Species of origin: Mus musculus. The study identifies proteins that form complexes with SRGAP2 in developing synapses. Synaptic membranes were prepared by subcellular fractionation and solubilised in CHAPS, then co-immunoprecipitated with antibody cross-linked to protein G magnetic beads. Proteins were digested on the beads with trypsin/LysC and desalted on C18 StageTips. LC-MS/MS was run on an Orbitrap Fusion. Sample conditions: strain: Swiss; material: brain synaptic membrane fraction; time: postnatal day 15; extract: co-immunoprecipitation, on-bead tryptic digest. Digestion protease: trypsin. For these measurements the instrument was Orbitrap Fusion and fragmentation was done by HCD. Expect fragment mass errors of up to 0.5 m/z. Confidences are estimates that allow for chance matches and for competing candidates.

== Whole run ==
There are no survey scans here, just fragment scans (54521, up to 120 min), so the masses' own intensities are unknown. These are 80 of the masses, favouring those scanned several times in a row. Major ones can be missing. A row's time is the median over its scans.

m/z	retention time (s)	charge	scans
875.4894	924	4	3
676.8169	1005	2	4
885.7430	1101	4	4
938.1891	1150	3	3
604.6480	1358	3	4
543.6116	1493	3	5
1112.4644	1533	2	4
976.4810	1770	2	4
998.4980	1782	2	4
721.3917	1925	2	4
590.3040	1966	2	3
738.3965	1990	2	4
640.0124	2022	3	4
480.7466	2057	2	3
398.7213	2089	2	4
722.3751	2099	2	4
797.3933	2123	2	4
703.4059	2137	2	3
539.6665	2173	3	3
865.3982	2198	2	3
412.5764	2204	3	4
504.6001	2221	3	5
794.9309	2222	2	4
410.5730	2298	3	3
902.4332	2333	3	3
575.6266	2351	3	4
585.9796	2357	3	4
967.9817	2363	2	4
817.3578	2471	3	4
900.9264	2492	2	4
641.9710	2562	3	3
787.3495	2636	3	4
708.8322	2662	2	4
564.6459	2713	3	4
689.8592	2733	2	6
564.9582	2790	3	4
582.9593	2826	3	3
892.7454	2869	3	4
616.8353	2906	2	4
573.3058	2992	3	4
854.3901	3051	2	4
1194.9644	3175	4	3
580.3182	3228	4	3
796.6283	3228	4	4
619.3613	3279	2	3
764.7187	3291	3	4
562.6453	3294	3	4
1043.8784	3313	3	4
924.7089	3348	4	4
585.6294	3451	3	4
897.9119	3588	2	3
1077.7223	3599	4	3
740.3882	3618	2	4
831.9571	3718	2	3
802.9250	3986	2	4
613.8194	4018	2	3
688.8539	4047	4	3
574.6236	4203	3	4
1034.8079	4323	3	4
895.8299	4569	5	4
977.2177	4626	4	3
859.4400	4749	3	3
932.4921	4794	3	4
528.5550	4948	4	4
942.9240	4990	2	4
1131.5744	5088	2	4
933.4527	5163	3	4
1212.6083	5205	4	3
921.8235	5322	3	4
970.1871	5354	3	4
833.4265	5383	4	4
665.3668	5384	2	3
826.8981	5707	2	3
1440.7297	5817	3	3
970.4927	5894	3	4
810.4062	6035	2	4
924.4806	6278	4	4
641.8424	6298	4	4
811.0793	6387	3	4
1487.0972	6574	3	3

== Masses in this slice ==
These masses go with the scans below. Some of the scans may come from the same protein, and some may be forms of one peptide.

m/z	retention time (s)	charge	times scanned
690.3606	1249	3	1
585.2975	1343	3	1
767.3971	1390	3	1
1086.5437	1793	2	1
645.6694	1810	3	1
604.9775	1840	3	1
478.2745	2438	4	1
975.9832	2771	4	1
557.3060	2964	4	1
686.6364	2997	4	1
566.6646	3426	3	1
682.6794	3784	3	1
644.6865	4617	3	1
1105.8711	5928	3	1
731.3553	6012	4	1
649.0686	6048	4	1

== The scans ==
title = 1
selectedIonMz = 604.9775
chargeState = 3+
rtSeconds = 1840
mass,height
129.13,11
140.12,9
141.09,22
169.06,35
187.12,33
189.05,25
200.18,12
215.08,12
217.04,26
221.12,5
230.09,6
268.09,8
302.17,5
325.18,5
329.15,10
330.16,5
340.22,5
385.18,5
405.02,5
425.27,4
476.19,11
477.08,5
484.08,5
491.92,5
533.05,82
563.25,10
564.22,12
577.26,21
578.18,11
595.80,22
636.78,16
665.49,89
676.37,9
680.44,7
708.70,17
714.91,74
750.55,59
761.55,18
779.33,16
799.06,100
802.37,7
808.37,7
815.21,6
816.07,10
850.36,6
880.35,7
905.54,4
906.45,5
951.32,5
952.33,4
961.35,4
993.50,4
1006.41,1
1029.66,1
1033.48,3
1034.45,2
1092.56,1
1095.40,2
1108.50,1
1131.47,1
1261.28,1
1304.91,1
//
Matches: {"SEPAVGPLRGLGDQSSSR": "high, 99%"}
Ions assigned: 189.05 a2; 217.04 b2; 340.22 y6²⁺; 385.18 b4; 484.08 b5; 533.05 y16³⁺; 564.22 y5; 636.78 y12²⁺; 665.49 y13²⁺; 680.44 b14-H2O²⁺; 714.91 y14²⁺; 750.55 y15²⁺; 799.06 y16²⁺; 906.45 y9

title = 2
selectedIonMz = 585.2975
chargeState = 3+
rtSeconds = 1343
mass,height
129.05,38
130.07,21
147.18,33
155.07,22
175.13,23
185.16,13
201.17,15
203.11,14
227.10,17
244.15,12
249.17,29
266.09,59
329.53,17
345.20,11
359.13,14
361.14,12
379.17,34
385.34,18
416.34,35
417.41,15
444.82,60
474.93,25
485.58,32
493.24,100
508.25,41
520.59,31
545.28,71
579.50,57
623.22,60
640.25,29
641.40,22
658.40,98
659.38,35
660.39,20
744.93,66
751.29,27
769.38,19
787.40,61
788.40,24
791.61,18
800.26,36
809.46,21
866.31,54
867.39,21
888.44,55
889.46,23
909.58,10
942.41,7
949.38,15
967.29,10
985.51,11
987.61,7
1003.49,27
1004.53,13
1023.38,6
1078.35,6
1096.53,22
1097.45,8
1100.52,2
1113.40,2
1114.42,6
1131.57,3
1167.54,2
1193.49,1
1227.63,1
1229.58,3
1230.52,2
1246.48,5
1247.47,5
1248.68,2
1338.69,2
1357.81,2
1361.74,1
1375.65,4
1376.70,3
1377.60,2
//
Matches: {"HQLEDQDTEIERLK": "high, 99%"}
Ions assigned: 129.05 y1-H2O; 147.18 y1; 266.09 b2; 361.14 b3-H2O; 379.17 b3; 416.34 y3; 444.82 y7²⁺; 508.25 b4; 545.28 y4; 579.50 prec-H2O³⁺; 623.22 b5; 658.40 y5; 659.38 y5 iso1; 744.93 y12²⁺; 751.29 b6; 769.38 y6-H2O; 787.40 y6; 788.40 y6 iso1; 866.31 b7; 867.39 b7 iso1; 888.44 y7; 889.46 y7 iso1; 949.38 b8-H2O; 967.29 b8; 985.51 y8-H2O; 1003.49 y8; 1004.53 y8 iso1; 1078.35 b9-H2O; 1096.53 b9; 1097.45 b9 iso1; 1131.57 y9; 1229.58 y10-NH3; 1230.52 y10-NH3 iso1; 1246.48 y10; 1375.65 y11; 1376.70 y11 iso1

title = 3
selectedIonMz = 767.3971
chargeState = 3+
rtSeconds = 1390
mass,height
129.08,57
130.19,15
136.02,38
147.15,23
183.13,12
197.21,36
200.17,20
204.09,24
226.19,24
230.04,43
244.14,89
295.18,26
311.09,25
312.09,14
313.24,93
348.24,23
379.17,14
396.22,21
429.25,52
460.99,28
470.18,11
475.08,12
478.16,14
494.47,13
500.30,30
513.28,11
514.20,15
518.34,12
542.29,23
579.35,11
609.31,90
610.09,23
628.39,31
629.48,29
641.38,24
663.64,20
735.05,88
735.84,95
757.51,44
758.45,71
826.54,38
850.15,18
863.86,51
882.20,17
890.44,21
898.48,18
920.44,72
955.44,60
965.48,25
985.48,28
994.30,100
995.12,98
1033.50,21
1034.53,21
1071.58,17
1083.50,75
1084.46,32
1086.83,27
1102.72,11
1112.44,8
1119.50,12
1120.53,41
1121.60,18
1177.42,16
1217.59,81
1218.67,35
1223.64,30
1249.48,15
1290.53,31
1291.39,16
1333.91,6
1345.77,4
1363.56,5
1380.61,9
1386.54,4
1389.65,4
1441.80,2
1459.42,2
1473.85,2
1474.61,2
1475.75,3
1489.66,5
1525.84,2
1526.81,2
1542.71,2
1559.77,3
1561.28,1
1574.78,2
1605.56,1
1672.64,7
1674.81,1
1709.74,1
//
Matches: {"KALPESAEEQPSLYEKAPQGK": "high, 99%"}
Ions assigned: 129.08 y1-H2O; 136.02 immonium Y; 147.15 y1; 183.13 b2-NH3; 200.17 b2; 204.09 y2; 295.18 b3-H2O; 313.24 b3; 379.17 y7²⁺; 429.25 y4; 460.99 y8²⁺; 478.16 b9²⁺; 500.30 y5; 542.29 b10²⁺; 609.31 y11²⁺; 628.39 y6; 663.64 y18³⁺; 757.51 y7; 826.54 b8; 920.44 y8; 955.44 b9; 985.48 b18²⁺ or y18-H2O²⁺; 994.30 y18²⁺; 1033.50 y9; 1083.50 b10; 1084.46 b10 iso1; 1086.83 y20²⁺; 1120.53 y10; 1121.60 y10 iso1; 1217.59 y11; 1218.67 y11 iso1; 1345.77 y12; 1363.56 b13-NH3; 1380.61 b13; 1525.84 b14-H2O; 1672.64 b15; 1674.81 y15

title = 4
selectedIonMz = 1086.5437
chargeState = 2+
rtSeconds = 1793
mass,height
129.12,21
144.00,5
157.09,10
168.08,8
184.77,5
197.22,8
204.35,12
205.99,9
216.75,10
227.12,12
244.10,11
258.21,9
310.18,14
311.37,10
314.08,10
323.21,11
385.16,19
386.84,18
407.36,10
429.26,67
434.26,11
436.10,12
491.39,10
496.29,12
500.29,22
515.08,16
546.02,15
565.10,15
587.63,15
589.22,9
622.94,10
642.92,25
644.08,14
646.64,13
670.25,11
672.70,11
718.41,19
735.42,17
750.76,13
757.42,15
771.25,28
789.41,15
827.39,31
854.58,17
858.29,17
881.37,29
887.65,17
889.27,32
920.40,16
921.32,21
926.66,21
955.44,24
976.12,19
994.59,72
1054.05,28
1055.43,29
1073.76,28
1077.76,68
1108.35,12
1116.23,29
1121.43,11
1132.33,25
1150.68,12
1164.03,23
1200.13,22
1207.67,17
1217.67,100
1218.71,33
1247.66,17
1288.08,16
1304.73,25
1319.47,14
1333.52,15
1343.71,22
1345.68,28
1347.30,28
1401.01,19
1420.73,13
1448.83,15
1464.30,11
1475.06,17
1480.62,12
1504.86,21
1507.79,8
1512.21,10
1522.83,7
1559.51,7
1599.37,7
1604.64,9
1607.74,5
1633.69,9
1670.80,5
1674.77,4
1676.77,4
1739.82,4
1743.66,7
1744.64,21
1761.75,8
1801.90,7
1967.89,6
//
Compared with scan 3, this peptide measures about 128.10 Da lighter. Shared peaks include scan 3's y4, y5, y7, y8, y11, y12, y15 and y18²⁺. Moved by the same mass: that scan's b9 to 827.39 (b8 here), b10 to 955.44 (b9 here).
Matches: {"ALPESAEEQPSLYEKAPQGK": "high, 99%"}
Ions assigned: 129.12 y1-H2O; 157.09 a2; 429.26 y4; 500.29 y5; 757.42 y7; 827.39 b8; 881.37 y16²⁺; 920.40 y8; 955.44 b9; 994.59 y18²⁺; 1077.76 prec-H2O²⁺; 1121.43 b11-H2O; 1217.67 y11; 1218.71 y11 iso1; 1345.68 y12; 1674.77 y15; 1743.66 b16; 1761.75 y16

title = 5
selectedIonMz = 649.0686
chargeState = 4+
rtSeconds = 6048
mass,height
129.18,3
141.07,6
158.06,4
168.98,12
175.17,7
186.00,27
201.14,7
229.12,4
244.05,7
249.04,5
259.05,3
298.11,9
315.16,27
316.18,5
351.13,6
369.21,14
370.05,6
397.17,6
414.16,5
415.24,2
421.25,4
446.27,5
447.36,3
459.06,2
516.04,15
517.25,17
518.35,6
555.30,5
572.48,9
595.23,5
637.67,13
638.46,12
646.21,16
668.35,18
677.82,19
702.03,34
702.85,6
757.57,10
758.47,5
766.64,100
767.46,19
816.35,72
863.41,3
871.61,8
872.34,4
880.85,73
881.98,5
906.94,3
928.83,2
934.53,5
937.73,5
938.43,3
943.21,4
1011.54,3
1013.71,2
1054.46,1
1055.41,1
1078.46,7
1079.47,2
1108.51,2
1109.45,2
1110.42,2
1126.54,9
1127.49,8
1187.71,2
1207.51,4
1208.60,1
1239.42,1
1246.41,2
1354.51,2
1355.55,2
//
Matches: {"DLRIGIIDDDIFEEDEHFFVR": "high, 99%"}
Ions assigned: 158.06 y1-NH3; 175.17 y1; 201.14 a2; 229.12 b2; 421.25 y3; 555.30 b5; 668.35 b6; 677.82 y10²⁺; 816.35 y6-H2O; 880.85 b15²⁺; 906.94 y14²⁺; 1011.54 b9; 1078.46 y8; 1079.47 y8 iso1; 1126.54 b10; 1127.49 b10 iso1; 1207.51 y9; 1208.60 y9 iso1; 1354.51 y10; 1355.55 y10 iso1

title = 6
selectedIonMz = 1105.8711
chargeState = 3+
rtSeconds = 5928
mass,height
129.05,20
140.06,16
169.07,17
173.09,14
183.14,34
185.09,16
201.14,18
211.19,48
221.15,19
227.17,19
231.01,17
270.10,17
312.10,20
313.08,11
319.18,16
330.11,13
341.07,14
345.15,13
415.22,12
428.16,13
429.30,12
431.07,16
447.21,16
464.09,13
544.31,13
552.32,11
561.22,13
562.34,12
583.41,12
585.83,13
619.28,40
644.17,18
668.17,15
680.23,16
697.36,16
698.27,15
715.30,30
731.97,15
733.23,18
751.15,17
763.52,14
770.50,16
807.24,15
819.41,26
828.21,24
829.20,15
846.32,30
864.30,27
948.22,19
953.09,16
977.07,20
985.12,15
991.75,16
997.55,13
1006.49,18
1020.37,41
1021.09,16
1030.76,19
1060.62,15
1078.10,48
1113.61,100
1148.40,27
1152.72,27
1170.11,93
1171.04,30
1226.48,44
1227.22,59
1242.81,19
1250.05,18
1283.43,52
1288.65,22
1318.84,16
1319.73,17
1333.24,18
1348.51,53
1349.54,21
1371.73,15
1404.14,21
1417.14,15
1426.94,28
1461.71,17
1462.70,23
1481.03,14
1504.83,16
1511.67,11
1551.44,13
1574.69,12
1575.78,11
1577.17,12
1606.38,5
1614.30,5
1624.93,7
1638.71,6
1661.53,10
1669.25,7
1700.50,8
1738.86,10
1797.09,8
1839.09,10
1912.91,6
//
Matches: {"SSSTTDTALLLADGSSAYLLAEEAESIGDKGDK": "high, 99%"}
Ions assigned: 129.05 y1-H2O; 319.18 y3; 345.15 b4-H2O; 447.21 y4; 464.09 b5; 561.22 b6-H2O; 619.28 y6; 680.23 b7; 715.30 y7-NH3; 733.23 b8-H2O; 751.15 b8; 819.41 y8; 846.32 b9-H2O; 864.30 b9; 948.22 y9 or y18²⁺; 1020.37 y20²⁺ or b21²⁺; 1078.10 y21²⁺; 1113.61 y22²⁺; 1148.40 y11; 1170.11 y23²⁺; 1226.48 y24²⁺; 1283.43 y25²⁺ or b26-H2O²⁺; 1318.84 y26²⁺; 1348.51 y13; 1349.54 y13 iso1; 1426.94 y28²⁺; 1461.71 y14; 1574.69 y15; 1575.78 y15 iso1

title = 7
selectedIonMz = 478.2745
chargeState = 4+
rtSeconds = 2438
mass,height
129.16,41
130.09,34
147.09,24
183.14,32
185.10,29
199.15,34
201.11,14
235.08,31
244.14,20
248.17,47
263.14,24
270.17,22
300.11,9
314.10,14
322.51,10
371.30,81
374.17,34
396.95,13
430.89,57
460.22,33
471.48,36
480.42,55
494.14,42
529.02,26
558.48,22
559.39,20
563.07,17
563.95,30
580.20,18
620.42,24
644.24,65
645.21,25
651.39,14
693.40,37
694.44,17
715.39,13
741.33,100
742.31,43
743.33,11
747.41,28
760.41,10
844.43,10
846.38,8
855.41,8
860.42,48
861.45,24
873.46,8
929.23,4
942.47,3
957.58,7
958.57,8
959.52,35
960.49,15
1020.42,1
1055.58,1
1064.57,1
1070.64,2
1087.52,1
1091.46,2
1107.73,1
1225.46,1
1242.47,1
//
Matches: {"KHPLAEALVPIPPSPDTK": "high, 99%"}
Ions assigned: 147.09 y1; 248.17 y2; 371.30 y7²⁺; 374.17 b7²⁺; 430.89 b8²⁺; 460.22 y4; 471.48 b9-H2O²⁺; 480.42 b9²⁺; 529.02 b10²⁺; 644.24 y6; 645.21 y6 iso1; 741.33 y7; 742.31 y7 iso1; 747.41 b7; 860.42 b8; 861.45 b8 iso1; 873.46 b17-H2O²⁺; 942.47 b9-NH3; 959.52 b9; 960.49 b9 iso1

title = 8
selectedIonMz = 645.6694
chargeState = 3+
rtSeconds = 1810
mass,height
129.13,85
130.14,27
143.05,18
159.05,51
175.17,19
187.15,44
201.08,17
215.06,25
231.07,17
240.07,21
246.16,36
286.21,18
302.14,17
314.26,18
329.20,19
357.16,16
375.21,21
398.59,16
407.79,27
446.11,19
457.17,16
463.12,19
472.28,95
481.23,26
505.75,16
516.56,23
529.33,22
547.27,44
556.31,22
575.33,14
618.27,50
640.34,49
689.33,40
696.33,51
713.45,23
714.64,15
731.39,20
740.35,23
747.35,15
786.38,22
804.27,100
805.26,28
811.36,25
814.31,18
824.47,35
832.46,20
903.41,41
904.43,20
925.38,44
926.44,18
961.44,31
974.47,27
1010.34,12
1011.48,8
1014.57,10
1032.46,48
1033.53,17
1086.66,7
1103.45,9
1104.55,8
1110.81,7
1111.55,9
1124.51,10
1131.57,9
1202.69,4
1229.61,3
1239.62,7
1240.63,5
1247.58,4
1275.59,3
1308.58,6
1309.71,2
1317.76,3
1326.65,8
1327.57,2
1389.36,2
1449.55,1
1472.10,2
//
Matches: {"RGDQVALANWQSHPSLR": "high, 99%"}
Ions assigned: 129.13 a1; 159.05 immonium W; 175.17 y1; 314.26 b6²⁺; 329.20 b3; 357.16 y3-H2O; 375.21 y3; 457.17 b4; 463.12 b9²⁺; 472.28 y4; 505.75 y8²⁺; 547.27 b10-H2O²⁺; 556.31 b5 or b10²⁺; 696.33 y6; 740.35 b7; 804.27 y14²⁺; 811.36 b8; 824.47 y7 or b15²⁺; 925.38 b9; 926.44 b9 iso1; 1010.34 y8; 1011.48 y8 iso1; 1111.55 b10; 1124.51 y9; 1239.62 b11; 1240.63 b11 iso1; 1326.65 b12; 1327.57 b12 iso1

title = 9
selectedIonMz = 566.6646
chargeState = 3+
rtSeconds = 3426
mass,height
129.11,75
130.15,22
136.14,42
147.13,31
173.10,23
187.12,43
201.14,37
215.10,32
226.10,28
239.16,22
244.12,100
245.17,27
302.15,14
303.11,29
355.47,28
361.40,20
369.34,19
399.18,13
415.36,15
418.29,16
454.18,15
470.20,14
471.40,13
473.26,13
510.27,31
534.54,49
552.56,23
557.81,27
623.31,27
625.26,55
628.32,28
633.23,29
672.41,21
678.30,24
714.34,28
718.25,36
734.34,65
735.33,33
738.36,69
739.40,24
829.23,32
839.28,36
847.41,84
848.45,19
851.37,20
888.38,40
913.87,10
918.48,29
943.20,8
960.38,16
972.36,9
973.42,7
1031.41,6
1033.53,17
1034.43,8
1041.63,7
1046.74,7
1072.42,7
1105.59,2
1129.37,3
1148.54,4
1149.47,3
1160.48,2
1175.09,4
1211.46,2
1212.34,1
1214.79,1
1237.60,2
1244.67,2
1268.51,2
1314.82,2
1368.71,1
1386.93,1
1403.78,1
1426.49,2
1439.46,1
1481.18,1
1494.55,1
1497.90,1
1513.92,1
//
Matches: {"DIKPGNLLLTTNGTLK": "high, 99%"}
Ions assigned: 129.11 y1-H2O; 147.13 y1; 201.14 a2; 415.36 y8-H2O²⁺; 418.29 y4; 454.18 b4; 623.31 y12²⁺; 625.26 b6; 633.23 y6; 734.34 y7; 738.36 b7; 739.40 b7 iso1; 847.41 y8; 848.45 y8 iso1; 851.37 b8; 960.38 y9; 1148.54 b11-H2O; 1149.47 b11-H2O iso1; 1244.67 y12

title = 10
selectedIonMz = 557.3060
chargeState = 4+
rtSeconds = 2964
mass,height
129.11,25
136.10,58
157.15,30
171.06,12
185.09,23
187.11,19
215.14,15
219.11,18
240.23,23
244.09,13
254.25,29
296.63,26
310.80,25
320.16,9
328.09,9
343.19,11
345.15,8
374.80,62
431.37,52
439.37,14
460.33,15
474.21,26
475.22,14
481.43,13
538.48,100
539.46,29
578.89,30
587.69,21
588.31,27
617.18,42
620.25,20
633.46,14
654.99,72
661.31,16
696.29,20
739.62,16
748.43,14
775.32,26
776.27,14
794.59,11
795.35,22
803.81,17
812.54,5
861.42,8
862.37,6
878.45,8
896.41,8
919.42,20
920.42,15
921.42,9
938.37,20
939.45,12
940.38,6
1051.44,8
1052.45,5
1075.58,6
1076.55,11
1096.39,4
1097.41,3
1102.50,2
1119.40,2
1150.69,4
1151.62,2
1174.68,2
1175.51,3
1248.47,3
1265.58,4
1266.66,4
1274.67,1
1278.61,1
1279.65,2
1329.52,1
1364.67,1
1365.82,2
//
Matches: {"HRNVIQLVDVLYNEEKQK selected as M+1": "high, 98%"}
Ions assigned: 136.10 immonium Y; 254.25 b4²⁺; 310.80 b5²⁺; 374.80 b6²⁺; 431.37 b7²⁺; 538.48 b9²⁺; 578.89 b10-H2O²⁺; 588.31 b10²⁺; 620.25 b5; 633.46 y10²⁺; 661.31 y5; 739.62 y12²⁺; 748.43 b6; 775.32 y6; 776.27 y6 iso1; 794.59 y13-H2O²⁺; 803.81 y13²⁺; 861.42 b7; 938.37 y7; 939.45 y7 iso1; 1051.44 y8; 1052.45 y8 iso1; 1075.58 b9; 1150.69 y9; 1151.62 y9 iso1; 1174.68 b10; 1248.47 y10-NH3; 1265.58 y10; 1266.66 y10 iso1; 1364.67 y11

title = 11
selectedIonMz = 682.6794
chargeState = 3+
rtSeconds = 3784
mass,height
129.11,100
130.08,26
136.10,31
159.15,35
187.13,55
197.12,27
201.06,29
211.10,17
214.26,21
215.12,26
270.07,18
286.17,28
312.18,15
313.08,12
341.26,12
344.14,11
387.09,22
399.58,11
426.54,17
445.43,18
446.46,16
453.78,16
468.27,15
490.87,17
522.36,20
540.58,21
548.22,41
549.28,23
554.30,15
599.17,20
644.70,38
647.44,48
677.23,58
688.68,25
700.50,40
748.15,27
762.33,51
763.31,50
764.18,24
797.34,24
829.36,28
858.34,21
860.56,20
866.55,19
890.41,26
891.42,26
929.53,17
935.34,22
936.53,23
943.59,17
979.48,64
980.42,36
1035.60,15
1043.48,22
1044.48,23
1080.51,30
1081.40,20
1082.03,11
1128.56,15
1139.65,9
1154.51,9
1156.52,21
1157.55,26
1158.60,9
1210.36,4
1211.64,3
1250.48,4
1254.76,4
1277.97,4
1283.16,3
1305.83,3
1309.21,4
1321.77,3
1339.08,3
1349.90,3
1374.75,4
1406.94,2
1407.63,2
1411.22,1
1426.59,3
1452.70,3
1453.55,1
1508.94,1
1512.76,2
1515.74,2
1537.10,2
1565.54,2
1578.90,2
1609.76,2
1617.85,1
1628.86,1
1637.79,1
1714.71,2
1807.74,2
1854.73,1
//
Matches: {"DVLRDMQQGLKDVGANMR": "high, 99%"}
Ions assigned: 187.13 a2; 197.12 b2-H2O; 215.12 b2; 522.36 b9²⁺; 548.22 y5; 599.17 b5; 644.70 y17³⁺; 647.44 y6; 700.50 b12²⁺; 762.33 y7; 858.34 b7; 890.41 y8; 936.53 b17²⁺; 1043.48 b9; 1156.52 b10

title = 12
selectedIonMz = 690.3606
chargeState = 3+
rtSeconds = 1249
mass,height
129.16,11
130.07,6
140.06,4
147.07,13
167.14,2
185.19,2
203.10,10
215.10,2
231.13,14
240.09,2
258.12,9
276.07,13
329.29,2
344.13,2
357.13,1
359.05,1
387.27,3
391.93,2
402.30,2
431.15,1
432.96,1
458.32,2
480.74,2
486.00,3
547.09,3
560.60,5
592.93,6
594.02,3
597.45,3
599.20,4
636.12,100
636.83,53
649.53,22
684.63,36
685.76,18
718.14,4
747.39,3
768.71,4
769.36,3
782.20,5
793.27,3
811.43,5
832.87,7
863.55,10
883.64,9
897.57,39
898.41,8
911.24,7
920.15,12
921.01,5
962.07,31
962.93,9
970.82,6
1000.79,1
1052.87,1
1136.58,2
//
Matches: {"TELSPRPGAAGRELTQEEK": "high, 99%"}
Ions assigned: 129.16 y1-H2O; 147.07 y1; 203.10 a2 or y3²⁺; 231.13 b2; 258.12 y2-H2O; 276.07 y2; 344.13 b3; 387.27 y3-H2O; 547.09 y15³⁺; 597.45 b12²⁺; 684.63 prec-H2O³⁺; 747.39 y6; 832.87 b16²⁺; 863.55 y16²⁺; 897.57 b17²⁺; 920.15 y17²⁺; 962.07 b18²⁺

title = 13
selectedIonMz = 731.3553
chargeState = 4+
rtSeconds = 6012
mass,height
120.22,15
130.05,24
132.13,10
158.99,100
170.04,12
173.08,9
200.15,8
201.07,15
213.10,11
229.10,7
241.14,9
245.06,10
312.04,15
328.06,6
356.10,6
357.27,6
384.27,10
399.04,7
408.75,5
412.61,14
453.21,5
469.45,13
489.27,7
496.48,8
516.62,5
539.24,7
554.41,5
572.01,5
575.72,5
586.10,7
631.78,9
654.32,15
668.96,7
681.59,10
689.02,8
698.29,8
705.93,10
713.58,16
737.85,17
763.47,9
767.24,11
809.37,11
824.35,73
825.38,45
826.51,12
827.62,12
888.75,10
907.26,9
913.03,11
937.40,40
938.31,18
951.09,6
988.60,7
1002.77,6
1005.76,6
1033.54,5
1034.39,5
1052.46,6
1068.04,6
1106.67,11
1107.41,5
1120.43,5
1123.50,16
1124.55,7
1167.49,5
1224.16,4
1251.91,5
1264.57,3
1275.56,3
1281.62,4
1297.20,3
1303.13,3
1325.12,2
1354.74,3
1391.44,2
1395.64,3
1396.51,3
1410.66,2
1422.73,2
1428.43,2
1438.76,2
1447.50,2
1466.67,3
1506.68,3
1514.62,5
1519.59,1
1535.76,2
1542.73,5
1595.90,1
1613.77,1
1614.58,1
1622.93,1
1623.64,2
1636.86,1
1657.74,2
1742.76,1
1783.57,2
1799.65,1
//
Matches: {"WADYRVGFGNLEDEFWLGLDNIHR": "high, 98%"}
Ions assigned: 158.99 immonium W; 213.10 y3²⁺; 312.04 y2; 384.27 y6²⁺; 412.61 y7²⁺; 469.45 y8²⁺; 539.24 y4; 654.32 y5; 767.24 y6; 824.35 y7; 825.38 y7 iso1; 913.03 y23³⁺; 937.40 y8; 938.31 y8 iso1; 1034.39 b9-H2O; 1052.46 b9; 1123.50 y9; 1124.55 y9 iso1; 1275.56 y21²⁺; 1297.20 b22-H2O²⁺; 1514.62 y12; 1799.65 b15

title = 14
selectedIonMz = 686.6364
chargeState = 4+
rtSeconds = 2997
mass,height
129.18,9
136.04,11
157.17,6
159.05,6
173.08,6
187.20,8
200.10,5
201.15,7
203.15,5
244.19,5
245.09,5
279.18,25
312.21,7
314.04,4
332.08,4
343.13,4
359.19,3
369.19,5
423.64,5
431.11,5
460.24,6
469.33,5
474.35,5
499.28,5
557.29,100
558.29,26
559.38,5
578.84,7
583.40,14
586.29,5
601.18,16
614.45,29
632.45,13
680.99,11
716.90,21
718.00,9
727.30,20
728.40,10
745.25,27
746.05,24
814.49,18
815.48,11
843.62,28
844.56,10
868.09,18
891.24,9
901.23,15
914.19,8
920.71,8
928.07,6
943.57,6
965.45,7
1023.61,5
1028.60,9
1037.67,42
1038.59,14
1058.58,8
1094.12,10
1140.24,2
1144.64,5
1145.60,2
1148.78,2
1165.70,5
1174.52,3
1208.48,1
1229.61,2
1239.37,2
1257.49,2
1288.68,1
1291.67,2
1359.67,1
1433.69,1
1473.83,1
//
Matches: {"RVTVIKAPHYPGIGPVDESGIPTAIR": "high, 99%"}
Ions assigned: 136.04 immonium Y; 157.17 y1-H2O; 279.18 y5²⁺; 359.19 y3; 460.24 y4; 557.29 y5; 558.29 y5 iso1; 583.40 b10²⁺; 601.18 b17³⁺; 716.90 b13²⁺; 727.30 y7; 728.40 y7 iso1; 745.25 b14²⁺; 814.49 y8; 815.48 y8 iso1; 843.62 b16²⁺; 901.23 b17²⁺; 943.57 y9; 965.45 b18²⁺; 1028.60 b20-H2O²⁺; 1037.67 b20²⁺; 1058.58 y10; 1094.12 b21²⁺; 1144.64 y22²⁺; 1165.70 b10

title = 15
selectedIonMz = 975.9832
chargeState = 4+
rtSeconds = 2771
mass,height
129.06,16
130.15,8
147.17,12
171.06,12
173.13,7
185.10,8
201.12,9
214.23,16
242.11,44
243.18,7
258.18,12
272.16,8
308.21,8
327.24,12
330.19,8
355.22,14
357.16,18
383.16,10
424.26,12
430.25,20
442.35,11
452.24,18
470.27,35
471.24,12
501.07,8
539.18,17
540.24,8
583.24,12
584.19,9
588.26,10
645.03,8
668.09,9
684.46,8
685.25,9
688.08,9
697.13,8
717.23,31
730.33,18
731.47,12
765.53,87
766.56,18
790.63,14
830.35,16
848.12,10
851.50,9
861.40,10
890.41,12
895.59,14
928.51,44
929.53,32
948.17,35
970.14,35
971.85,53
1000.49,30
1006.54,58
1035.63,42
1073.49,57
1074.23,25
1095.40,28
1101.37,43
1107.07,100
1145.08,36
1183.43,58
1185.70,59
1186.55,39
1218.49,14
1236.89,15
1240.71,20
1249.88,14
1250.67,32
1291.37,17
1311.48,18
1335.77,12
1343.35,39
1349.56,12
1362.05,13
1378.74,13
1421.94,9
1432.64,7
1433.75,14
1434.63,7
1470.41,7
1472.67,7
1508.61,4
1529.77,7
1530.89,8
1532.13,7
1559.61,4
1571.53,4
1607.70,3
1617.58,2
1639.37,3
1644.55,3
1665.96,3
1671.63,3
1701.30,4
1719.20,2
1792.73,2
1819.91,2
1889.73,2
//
Matches: {"IGALDLTNSSSSSSPTTTTHSPAASPPPHTAVLESAPADK": "high, 99%"}
Ions assigned: 129.06 y1-H2O; 147.17 y1; 171.06 b2; 242.11 b3; 327.24 a4; 355.22 b4; 430.25 y4; 452.24 b5-H2O; 470.27 b5; 471.24 b5 iso1; 583.24 b6; 588.26 y6; 684.46 b7; 717.23 y7; 765.53 y15²⁺; 830.35 y8; 861.40 y26³⁺ or b18²⁺; 890.41 y27³⁺; 928.51 y19²⁺; 948.17 y29³⁺; 1000.49 y10; 1006.54 y31³⁺; 1073.49 y33³⁺; 1101.37 y11; 1107.07 y34³⁺; 1291.37 y26²⁺; 1335.77 y13; 1421.94 y29²⁺; 1432.64 y14; 1508.61 y31²⁺; 1529.77 y15; 1530.89 y15 iso1; 1701.30 b35²⁺

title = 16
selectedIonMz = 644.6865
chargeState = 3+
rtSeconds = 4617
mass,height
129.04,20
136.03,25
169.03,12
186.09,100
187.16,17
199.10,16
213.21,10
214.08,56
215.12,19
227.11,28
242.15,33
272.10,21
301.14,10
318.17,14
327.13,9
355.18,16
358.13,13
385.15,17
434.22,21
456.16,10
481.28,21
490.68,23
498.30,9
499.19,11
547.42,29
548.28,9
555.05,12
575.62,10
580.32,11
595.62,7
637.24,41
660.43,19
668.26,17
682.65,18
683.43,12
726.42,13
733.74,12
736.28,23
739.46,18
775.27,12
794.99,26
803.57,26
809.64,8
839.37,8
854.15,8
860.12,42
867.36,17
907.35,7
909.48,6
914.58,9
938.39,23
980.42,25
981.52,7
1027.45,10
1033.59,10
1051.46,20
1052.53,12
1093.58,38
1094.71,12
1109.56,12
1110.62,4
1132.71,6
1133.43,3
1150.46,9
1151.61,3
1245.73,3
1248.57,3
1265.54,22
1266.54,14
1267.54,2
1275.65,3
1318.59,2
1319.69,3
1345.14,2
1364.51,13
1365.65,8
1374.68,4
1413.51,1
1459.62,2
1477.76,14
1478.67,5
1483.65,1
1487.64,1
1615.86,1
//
Matches: {"NVIQLVDVLYNEEKQK": "high, 99%"}
Ions assigned: 129.04 y1-H2O; 136.03 immonium Y; 186.09 a2; 214.08 b2; 327.13 b3; 385.15 y3-H2O; 575.62 y9²⁺; 682.65 y11²⁺; 739.46 y12²⁺; 775.27 y6; 803.57 y13²⁺; 860.12 y14²⁺; 909.48 y15²⁺; 938.39 y7; 1051.46 y8; 1052.53 y8 iso1; 1133.43 y9-NH3; 1150.46 y9; 1151.61 y9 iso1; 1248.57 y10-NH3; 1265.54 y10; 1266.54 y10 iso1; 1364.51 y11; 1365.65 y11 iso1; 1459.62 y12-H2O; 1477.76 y12; 1478.67 y12 iso1

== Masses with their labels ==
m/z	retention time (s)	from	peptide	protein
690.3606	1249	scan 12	TELSPRPGAAGRELTQEEK	Eif2b4
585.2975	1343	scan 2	HQLEDQDTEIERLK	Rasgrf2
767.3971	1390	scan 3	KALPESAEEQPSLYEKAPQGK	Tmem35a
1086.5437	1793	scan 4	ALPESAEEQPSLYEKAPQGK	Tmem35a
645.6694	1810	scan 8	RGDQVALANWQSHPSLR	Eif2b4
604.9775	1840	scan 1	SEPAVGPLRGLGDQSSSR	Sorbs2
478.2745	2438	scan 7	KHPLAEALVPIPPSPDTK	Stk11
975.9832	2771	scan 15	IGALDLTNSSSSSSPTTTTHSPAASPPPHTAVLESAPADK	Rasgrf2
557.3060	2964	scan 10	HRNVIQLVDVLYNEEKQK selected as M+1	Stk11
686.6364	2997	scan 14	RVTVIKAPHYPGIGPVDESGIPTAIR	Sorbs2
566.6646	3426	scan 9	DIKPGNLLLTTNGTLK	Stk11
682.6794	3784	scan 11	DVLRDMQQGLKDVGANMR	Tmcc2
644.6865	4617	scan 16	NVIQLVDVLYNEEKQK	Stk11
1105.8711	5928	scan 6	SSSTTDTALLLADGSSAYLLAEEAESIGDKGDK	Tmcc2
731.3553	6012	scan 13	WADYRVGFGNLEDEFWLGLDNIHR	Tnr
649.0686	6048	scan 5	DLRIGIIDDDIFEEDEHFFVR	Slc8a2

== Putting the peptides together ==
- Scans 1 and 14: 2 peptides of Sorbin and SH3 domain-containing protein 2 (Sorbs2, Q3UTJ2). These scans cover residues 163-188 and 339-356 of its 1180 residues.
- Scans 2 and 15: 2 peptides of Ras-specific guanine nucleotide-releasing factor 2 (Rasgrf2, P70392). These scans cover residues 166-179 and 754-793 of its 1189 residues.
- Scans 3 and 4: 2 peptides of Novel acetylcholine receptor chaperone (Tmem35a, Q9D328). These scans cover residues 143-163 of its 167 residues.
- Scans 6 and 11: 2 peptides of Transmembrane and coiled-coil domains protein 2 (Tmcc2, Q80W04). These scans cover residues 215-247 and 372-389 of its 706 residues.
- Scans 7, 9, 10 and 16: 4 peptides of Serine/threonine-protein kinase STK11 (Stk11, Q9WTK7). These scans cover residues 107-124, 176-191 and 312-329 of its 436 residues.
- Scans 8 and 12: 2 peptides of Translation initiation factor eIF2B subunit delta (Eif2b4, Q61749). These scans cover residues 18-36 and 468-484 of its 524 residues.